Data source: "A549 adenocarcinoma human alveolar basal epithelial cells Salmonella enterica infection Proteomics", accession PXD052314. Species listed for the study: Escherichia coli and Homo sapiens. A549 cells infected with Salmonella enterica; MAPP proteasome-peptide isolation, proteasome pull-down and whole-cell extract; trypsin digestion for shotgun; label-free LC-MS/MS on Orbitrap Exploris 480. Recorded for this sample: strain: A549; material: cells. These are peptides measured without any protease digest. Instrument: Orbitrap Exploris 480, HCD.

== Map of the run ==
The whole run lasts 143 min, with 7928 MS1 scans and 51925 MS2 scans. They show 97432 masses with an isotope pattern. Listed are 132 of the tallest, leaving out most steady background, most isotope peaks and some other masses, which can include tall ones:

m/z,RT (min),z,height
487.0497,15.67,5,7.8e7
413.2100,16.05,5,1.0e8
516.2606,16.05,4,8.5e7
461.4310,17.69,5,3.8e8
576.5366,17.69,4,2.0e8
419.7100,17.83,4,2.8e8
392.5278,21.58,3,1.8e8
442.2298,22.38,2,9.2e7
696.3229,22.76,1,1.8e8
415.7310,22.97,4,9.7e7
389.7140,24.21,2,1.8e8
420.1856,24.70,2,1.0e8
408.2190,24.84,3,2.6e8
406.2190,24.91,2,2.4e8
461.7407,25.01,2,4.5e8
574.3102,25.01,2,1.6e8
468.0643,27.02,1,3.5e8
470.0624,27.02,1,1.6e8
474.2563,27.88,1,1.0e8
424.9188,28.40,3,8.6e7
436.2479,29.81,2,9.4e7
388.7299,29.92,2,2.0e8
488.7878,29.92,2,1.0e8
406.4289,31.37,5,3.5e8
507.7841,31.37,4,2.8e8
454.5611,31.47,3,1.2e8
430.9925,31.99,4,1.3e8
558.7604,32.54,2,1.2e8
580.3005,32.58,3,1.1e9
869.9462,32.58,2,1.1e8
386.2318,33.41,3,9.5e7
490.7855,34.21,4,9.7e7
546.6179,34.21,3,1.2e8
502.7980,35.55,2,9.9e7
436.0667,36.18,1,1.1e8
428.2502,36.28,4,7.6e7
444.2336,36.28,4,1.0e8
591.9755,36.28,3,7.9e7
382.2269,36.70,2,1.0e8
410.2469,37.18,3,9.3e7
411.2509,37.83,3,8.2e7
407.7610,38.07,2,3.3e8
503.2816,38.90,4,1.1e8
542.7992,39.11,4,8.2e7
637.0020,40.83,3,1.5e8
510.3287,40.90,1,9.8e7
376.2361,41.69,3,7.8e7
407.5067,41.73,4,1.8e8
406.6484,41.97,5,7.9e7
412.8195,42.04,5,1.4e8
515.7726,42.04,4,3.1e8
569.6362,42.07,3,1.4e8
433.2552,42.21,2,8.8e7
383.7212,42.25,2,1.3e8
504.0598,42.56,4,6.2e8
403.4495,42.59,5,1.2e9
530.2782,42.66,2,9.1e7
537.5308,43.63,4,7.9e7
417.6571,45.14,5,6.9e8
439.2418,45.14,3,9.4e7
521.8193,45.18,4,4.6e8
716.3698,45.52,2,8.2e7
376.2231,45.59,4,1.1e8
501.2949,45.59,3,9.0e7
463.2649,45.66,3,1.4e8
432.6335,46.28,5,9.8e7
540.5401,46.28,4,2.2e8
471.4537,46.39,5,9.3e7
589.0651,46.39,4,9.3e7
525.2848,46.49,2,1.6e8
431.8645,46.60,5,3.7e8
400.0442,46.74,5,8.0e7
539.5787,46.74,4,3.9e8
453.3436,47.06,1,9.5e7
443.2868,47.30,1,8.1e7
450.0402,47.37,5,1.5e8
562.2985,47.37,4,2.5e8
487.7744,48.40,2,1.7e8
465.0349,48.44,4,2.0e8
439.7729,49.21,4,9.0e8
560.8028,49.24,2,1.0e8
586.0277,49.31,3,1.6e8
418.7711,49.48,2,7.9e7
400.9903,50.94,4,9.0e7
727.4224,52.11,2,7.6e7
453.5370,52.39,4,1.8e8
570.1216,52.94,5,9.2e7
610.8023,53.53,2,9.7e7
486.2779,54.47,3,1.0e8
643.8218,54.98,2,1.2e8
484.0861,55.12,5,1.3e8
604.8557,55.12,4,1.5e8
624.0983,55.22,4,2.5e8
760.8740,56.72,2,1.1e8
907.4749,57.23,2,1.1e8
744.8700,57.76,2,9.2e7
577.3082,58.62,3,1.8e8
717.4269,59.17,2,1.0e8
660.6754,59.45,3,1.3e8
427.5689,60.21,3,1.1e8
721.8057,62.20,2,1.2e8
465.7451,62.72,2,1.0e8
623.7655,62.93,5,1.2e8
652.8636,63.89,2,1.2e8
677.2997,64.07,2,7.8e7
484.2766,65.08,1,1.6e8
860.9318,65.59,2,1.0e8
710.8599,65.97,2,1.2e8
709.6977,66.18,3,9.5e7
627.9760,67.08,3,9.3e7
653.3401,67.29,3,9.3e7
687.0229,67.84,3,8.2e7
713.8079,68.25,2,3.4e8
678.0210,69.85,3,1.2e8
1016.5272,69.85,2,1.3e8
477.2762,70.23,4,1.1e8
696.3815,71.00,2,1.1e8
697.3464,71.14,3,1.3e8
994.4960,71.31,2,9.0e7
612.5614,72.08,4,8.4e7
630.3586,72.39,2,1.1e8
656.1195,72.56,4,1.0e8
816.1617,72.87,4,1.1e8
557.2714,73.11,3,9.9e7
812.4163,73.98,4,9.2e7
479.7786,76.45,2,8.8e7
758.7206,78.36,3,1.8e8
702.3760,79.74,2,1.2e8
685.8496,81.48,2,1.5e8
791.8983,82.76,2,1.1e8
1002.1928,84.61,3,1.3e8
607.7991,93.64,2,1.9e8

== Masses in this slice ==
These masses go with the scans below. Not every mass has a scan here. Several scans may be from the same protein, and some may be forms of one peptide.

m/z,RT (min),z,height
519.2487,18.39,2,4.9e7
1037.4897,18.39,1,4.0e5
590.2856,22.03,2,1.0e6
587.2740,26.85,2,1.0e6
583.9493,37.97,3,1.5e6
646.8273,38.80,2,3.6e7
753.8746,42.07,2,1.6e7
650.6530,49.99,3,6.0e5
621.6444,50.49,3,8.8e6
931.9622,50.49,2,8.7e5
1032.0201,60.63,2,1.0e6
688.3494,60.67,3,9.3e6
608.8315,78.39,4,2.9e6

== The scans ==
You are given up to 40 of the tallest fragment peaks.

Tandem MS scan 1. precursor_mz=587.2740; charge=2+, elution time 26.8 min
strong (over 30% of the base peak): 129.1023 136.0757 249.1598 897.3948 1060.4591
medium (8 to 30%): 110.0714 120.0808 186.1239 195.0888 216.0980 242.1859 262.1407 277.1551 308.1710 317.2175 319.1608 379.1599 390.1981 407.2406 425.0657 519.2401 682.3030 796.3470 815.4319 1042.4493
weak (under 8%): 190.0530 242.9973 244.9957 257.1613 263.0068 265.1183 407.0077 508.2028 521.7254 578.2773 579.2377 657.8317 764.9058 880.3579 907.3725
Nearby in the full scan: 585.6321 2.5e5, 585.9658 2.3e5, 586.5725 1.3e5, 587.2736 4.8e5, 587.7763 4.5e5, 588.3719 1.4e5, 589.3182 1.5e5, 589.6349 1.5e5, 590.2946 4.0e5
Putative peptide: IYTNYEAGKD
Reliability: very strong
Source protein: Glutathione S-transferase P (GSTP1, P09211)
Annotated peaks:
- 136.0757: immonium Y
- 186.1239: internal GK
- 216.0980: internal TN
- 249.1598: a2
- 257.1613: internal AGK
- 262.1407: y2
- 265.1183: internal YT
- 277.1551: b2
- 319.1608: y3
- 379.1599: internal YTN
- 390.1981: y4
- 508.2028: internal TNYE
- 519.2401: y5
- 521.7254: y9-H2O^2
- 682.3030: y6
- 796.3470: y7
- 897.3948: y8
- 1042.4493: y9-H2O
- 1060.4591: y9

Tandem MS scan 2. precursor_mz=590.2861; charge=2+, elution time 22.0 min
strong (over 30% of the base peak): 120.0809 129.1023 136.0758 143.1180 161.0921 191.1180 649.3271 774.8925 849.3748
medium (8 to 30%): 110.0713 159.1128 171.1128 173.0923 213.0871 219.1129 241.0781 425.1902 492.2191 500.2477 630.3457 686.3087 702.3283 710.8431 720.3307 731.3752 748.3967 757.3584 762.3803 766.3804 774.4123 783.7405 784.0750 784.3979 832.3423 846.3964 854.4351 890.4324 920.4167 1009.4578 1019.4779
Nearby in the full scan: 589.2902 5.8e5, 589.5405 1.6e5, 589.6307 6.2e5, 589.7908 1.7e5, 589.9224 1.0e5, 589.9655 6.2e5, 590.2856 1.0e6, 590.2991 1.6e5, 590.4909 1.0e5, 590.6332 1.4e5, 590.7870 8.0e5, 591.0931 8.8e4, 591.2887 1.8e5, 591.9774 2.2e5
Putative peptide: GLYGKDQQEAA
Reliability: very strong
Source protein: Glutathione S-transferase P (GSTP1, P09211)
Annotated peaks:
- 136.0758: immonium Y
- 143.1180: a2
- 161.0921: y2
- 171.1128: b2
- 500.2477: internal KDQQ
- 762.3803: b7
- 846.3964: y8
- 890.4324: b8
- 1009.4578: y9
- 1019.4779: b9

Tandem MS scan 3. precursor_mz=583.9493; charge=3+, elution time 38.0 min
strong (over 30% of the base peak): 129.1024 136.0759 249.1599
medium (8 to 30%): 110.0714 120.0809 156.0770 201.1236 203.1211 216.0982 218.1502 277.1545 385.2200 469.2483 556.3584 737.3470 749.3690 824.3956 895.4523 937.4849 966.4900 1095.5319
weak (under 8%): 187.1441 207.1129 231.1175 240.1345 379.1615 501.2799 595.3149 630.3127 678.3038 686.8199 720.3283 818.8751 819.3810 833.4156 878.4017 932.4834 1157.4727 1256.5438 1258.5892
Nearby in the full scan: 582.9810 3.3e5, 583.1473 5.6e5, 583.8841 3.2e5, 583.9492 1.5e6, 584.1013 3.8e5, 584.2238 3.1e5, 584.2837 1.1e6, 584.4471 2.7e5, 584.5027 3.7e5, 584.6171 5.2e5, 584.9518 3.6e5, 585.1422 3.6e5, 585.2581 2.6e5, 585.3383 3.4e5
Against scan 1, this peptide measures about 576.29 Da heavier. The peaks in common include scan 1's b2. Moved by the same mass: that scan's y3 to 895.4523 (y8 here), y4 to 966.4900 (y9 here), y5 to 1095.5319 (y10 here), y6 to 1258.5892 (y11 here).
Putative peptide: IYTNYEAGKDDYVKA
Reliability: very strong
Source protein: Glutathione S-transferase P (GSTP1, P09211)
Annotated peaks:
- 136.0759: immonium Y
- 201.1236: y2-NH3
- 216.0982: internal TN
- 218.1502: y2
- 249.1599: a2
- 277.1545: b2
- 379.1615: internal YTN
- 595.3149: y5
- 678.3038: y12-NH3^2
- 686.8199: y12^2
- 737.3470: y13^2
- 818.8751: y14^2
- 819.3810: y14^2+i
- 895.4523: y8
- 966.4900: y9
- 1095.5319: y10
- 1258.5892: y11

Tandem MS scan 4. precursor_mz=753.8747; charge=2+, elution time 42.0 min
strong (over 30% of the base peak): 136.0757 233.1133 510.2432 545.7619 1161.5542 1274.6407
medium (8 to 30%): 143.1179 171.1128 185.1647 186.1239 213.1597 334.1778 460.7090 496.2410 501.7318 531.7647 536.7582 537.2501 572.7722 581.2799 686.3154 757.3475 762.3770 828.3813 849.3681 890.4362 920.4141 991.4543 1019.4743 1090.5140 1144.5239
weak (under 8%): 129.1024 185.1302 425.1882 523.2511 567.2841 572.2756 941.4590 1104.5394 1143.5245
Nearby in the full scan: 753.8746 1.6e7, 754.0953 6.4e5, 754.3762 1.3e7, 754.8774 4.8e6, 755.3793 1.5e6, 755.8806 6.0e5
Against scan 2, this peptide measures about 327.18 Da heavier. The peaks in common include scan 2's b2, b7, b8 and b9.
Putative peptide: GLYGKDQQEAALVD
Reliability: very strong
Source protein: Glutathione S-transferase P (GSTP1, P09211)
Annotated peaks:
- 136.0757: immonium Y
- 143.1179: a2
- 171.1128: b2
- 185.1302: internal AL
- 185.1647: internal LV-CO
- 186.1239: internal GK
- 213.1597: internal LV
- 233.1133: y2
- 334.1778: b3
- 501.7318: b9-NH3^2
- 510.2432: b9^2
- 536.7582: b10-H2O^2
- 537.2501: b10-NH3^2
- 545.7619: b10^2
- 572.2756: b11-H2O^2
- 572.7722: b11-NH3^2
- 581.2799: b11^2
- 762.3770: b7
- 890.4362: b8
- 1019.4743: b9
- 1090.5140: b10
- 1144.5239: b11-NH3
- 1161.5542: b11
- 1274.6407: b12

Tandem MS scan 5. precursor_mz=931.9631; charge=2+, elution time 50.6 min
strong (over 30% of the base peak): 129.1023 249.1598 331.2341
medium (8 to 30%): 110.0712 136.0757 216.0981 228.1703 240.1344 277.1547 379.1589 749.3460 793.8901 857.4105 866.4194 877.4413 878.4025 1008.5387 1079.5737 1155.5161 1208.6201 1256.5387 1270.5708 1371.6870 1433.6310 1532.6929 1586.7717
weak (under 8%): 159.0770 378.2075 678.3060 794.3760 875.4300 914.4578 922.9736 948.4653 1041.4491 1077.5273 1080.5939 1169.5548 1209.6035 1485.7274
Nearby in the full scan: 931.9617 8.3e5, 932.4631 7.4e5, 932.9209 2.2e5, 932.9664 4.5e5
Against scan 3, this peptide measures about 113.09 Da heavier. Shared peaks include that scan's b2. Shifted by that mass: scan 3's y2 to 331.2341 (y3 here), y8 to 1008.5387 (y9 here), y9 to 1079.5737 (y10 here), y10 to 1208.6201 (y11 here), y11 to 1371.6870 (y12 here).
Putative peptide: IYTNYEAGKDDYVKAL
Reliability: very strong
Source protein: Glutathione S-transferase P (GSTP1, P09211)
Annotated peaks:
- 136.0757: immonium Y
- 216.0981: internal TN
- 228.1703: internal VK
- 249.1598: a2
- 277.1547: b2
- 331.2341: y3
- 378.2075: b3
- 793.8901: y14^2
- 857.4105: b15-H2O^2
- 866.4194: b15^2
- 875.4300: y15^2
- 922.9736: prec-H2O^2
- 1008.5387: y9
- 1079.5737: y10
- 1155.5161: b10
- 1208.6201: y11
- 1270.5708: b11
- 1371.6870: y12
- 1433.6310: b12
- 1485.7274: y13
- 1532.6929: b13
- 1586.7717: y14

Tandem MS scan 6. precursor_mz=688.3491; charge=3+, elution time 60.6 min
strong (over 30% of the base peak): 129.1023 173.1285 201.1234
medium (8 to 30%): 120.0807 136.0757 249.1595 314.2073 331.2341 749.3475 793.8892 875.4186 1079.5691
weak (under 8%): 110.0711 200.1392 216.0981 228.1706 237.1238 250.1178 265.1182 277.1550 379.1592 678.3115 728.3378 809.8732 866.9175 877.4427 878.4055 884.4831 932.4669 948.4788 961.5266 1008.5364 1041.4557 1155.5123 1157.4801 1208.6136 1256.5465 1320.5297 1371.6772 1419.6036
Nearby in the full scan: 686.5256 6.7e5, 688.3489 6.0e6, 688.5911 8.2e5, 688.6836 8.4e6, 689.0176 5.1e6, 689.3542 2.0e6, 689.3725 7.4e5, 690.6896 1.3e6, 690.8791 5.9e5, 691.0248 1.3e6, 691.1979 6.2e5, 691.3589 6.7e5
Against scan 5, the neutral mass is about 200.11 Da heavier. Recurring here: scan 5's y3, y9, y10, y11, y12, y14^2 and y15^2.
Putative peptide: SLIYTNYEAGKDDYVKAL
Reliability: strong
Source protein: Glutathione S-transferase P (GSTP1, P09211)
Annotated peaks:
- 136.0757: immonium Y
- 173.1285: a2
- 200.1392: internal KA
- 201.1234: b2
- 216.0981: internal TN
- 228.1706: internal VK
- 237.1238: internal YT-CO
- 249.1595: internal IY-CO
- 265.1182: internal YT
- 277.1550: internal IY
- 314.2073: b3
- 331.2341: y3
- 379.1592: internal YTN
- 793.8892: y14^2
- 875.4186: y15^2
- 1008.5364: y9
- 1079.5691: y10
- 1208.6136: y11
- 1371.6772: y12

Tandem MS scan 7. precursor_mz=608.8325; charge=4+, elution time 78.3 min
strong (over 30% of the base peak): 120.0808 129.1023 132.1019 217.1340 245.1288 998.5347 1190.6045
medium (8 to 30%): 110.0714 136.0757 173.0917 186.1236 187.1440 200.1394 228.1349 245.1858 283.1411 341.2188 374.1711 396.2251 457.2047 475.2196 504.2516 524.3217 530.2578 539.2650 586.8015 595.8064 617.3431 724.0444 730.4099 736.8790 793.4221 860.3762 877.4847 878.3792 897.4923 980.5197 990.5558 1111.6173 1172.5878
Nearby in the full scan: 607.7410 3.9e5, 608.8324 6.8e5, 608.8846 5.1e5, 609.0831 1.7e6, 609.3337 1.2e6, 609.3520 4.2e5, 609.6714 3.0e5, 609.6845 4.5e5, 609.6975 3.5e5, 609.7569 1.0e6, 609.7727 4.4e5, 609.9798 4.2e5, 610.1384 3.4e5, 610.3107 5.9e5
Putative peptide: EAGKDDYVKALPGQLKPFETLL
Reliability: strong
Source protein: Glutathione S-transferase P (GSTP1, P09211)
Annotated peaks:
- 120.0808: immonium F
- 132.1019: y1
- 136.0757: immonium Y
- 173.0917: a2
- 186.1236: internal GK
- 200.1394: internal KA
- 217.1340: internal PF-CO
- 245.1288: internal PF
- 245.1858: y2
- 283.1411: internal PGQ
- 374.1711: internal PFE
- 396.2251: internal LPGQ
- 475.2196: internal PFET
- 524.3217: internal PGQLK
- 530.2578: b10-H2O^2
- 539.2650: b10^2
- 586.8015: b11-H2O^2
- 595.8064: b11^2
- 736.8790: b14^2
- 793.4221: b15^2
- 860.3762: b8-H2O
- 1172.5878: b11-H2O
- 1190.6045: b11

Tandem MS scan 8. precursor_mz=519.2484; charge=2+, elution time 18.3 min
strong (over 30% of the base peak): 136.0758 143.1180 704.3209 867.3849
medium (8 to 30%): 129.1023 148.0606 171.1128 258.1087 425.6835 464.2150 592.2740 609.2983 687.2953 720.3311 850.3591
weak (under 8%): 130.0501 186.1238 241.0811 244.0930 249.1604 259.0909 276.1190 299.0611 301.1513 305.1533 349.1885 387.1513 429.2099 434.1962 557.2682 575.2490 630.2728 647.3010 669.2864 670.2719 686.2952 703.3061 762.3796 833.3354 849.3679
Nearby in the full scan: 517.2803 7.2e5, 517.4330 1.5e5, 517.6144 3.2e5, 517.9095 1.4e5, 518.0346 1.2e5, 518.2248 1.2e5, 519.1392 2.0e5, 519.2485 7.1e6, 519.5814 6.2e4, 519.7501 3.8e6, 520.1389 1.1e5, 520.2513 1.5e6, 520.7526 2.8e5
Against scan 2, the neutral mass is about 142.08 Da lighter. The peaks in common include that scan's b2 and b7. Moved by the same mass: scan 2's y8 to 704.3209 (y6 here), y9 to 867.3849 (y7 here).
Putative peptide: GLYGKDQQE
Reliability: very strong
Source protein: Glutathione S-transferase P (GSTP1, P09211)
Annotated peaks:
- 130.0501: y1-H2O
- 136.0758: immonium Y
- 143.1180: a2
- 148.0606: y1
- 171.1128: b2
- 186.1238: internal GK
- 244.0930: internal DQ
- 258.1087: y2-H2O
- 259.0909: y2-NH3
- 276.1190: y2
- 301.1513: internal GKD
- 349.1885: internal YGK
- 387.1513: y3-NH3
- 425.6835: y7-NH3^2
- 429.2099: internal GKDQ
- 434.1962: y7^2
- 464.2150: internal YGKD
- 630.2728: y5-NH3
- 647.3010: y5
- 687.2953: y6-NH3
- 704.3209: y6
- 762.3796: b7
- 849.3679: y7-H2O
- 850.3591: y7-NH3
- 867.3849: y7

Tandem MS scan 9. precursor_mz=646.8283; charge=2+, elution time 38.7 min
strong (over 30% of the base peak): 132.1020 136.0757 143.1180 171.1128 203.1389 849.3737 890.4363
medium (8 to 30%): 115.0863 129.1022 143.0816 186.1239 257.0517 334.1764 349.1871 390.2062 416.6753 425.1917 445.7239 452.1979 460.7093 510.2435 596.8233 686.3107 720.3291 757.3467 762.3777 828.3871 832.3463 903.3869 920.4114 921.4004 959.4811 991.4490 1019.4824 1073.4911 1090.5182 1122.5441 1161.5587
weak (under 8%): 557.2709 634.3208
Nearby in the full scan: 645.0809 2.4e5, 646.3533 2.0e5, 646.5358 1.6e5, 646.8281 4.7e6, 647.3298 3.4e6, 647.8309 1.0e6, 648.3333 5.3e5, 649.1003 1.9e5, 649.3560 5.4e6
Compared with scan 2, the neutral mass is about 113.08 Da heavier. The peaks in common include that scan's b2, b7, b8 and b9. Moved by the same mass: that scan's y8 to 959.4811 (y9 here), y9 to 1122.5441 (y10 here).
Putative peptide: GLYGKDQQEAAL
Reliability: very strong
Source protein: Glutathione S-transferase P (GSTP1, P09211)
Annotated peaks:
- 115.0863: internal AA-CO
- 132.1020: y1
- 136.0757: immonium Y
- 143.0816: internal AA
- 143.1180: a2
- 171.1128: b2
- 186.1239: internal GK
- 203.1389: y2
- 334.1764: b3
- 349.1871: internal YGK
- 445.7239: b8^2
- 510.2435: b9^2
- 634.3208: b6
- 762.3777: b7
- 890.4363: b8
- 959.4811: y9
- 1019.4824: b9
- 1073.4911: b10-NH3
- 1090.5182: b10
- 1122.5441: y10
- 1161.5587: b11

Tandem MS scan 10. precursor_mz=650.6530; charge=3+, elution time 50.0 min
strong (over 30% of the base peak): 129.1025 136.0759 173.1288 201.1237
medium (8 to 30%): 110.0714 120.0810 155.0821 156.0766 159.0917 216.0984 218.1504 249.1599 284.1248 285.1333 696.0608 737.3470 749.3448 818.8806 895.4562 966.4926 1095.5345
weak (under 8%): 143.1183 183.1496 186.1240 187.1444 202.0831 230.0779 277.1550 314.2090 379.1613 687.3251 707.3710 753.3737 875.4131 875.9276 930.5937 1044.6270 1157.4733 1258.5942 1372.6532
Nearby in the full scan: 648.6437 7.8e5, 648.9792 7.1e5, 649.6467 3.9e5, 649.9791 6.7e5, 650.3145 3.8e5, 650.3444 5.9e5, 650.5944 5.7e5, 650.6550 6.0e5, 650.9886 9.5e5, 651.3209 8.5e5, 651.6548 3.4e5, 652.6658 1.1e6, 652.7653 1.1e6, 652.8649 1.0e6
Against scan 6, this peptide measures about 113.09 Da lighter. The peaks in common include scan 6's b2 and b3. Moved by the same mass: that scan's y3 to 218.1504 (y2 here), y9 to 895.4562 (y8 here), y10 to 966.4926 (y9 here), y11 to 1095.5345 (y10 here), y12 to 1258.5942 (y11 here).
Putative peptide: SLIYTNYEAGKDDYVKA
Reliability: very strong
Source protein: Glutathione S-transferase P (GSTP1, P09211)
Annotated peaks:
- 136.0759: immonium Y
- 173.1288: a2
- 186.1240: internal GK
- 201.1237: b2
- 216.0984: internal TN
- 218.1504: y2
- 249.1599: internal IY-CO
- 277.1550: internal IY
- 314.2090: b3
- 379.1613: internal YTN
- 737.3470: y13^2
- 818.8806: y14^2
- 875.4131: y15^2
- 895.4562: y8
- 966.4926: y9
- 1095.5345: y10
- 1258.5942: y11
- 1372.6532: y12

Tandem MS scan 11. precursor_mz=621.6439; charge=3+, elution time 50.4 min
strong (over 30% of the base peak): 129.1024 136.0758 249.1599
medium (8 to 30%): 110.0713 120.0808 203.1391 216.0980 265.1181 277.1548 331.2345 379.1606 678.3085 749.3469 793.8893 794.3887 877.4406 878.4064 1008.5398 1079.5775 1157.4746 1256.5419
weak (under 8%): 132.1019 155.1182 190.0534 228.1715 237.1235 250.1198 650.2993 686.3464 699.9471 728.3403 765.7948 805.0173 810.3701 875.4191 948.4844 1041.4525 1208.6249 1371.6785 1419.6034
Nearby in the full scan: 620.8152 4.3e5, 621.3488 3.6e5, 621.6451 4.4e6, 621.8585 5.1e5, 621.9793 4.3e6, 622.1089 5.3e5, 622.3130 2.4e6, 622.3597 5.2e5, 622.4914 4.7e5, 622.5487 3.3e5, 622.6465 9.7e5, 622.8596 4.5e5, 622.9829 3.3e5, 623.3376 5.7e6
Same neutral mass as scan 5, in a different charge state and at about the same time. Shared peaks include that scan's b2, y3, y9, y10, y11, y12, y14^2 and y15^2.
Putative peptide: IYTNYEAGKDDYVKAL
Reliability: very strong
Source protein: Glutathione S-transferase P (GSTP1, P09211)
Annotated peaks:
- 132.1019: y1
- 136.0758: immonium Y
- 203.1391: y2
- 216.0980: internal TN
- 228.1715: internal VK
- 237.1235: internal YT-CO
- 249.1599: a2
- 265.1181: internal YT
- 277.1548: b2
- 331.2345: y3
- 379.1606: internal YTN
- 686.3464: y12^2
- 793.8893: y14^2
- 794.3887: y14^2+i
- 875.4191: y15^2
- 1008.5398: y9
- 1079.5775: y10
- 1208.6249: y11
- 1371.6785: y12

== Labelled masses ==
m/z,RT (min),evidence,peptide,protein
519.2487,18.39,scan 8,GLYGKDQQE,GSTP1
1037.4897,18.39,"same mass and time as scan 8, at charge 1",GLYGKDQQE,GSTP1
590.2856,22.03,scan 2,GLYGKDQQEAA,GSTP1
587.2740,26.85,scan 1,IYTNYEAGKD,GSTP1
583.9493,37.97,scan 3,IYTNYEAGKDDYVKA,GSTP1
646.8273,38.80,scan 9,GLYGKDQQEAAL,GSTP1
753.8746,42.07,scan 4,GLYGKDQQEAALVD,GSTP1
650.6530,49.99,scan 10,SLIYTNYEAGKDDYVKA,GSTP1
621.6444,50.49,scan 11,IYTNYEAGKDDYVKAL,GSTP1
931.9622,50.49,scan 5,IYTNYEAGKDDYVKAL,GSTP1
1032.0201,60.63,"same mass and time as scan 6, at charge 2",SLIYTNYEAGKDDYVKAL,GSTP1
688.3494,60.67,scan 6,SLIYTNYEAGKDDYVKAL,GSTP1
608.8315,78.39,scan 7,EAGKDDYVKALPGQLKPFETLL,GSTP1

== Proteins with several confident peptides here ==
- Scans 1, 2, 3, 4, 5, 6, 7, 8, 9, 10 and 11: 10 peptides of Glutathione S-transferase P (GSTP1, P09211). These scans cover residues 78-91 and 106-134 of its 210 residues.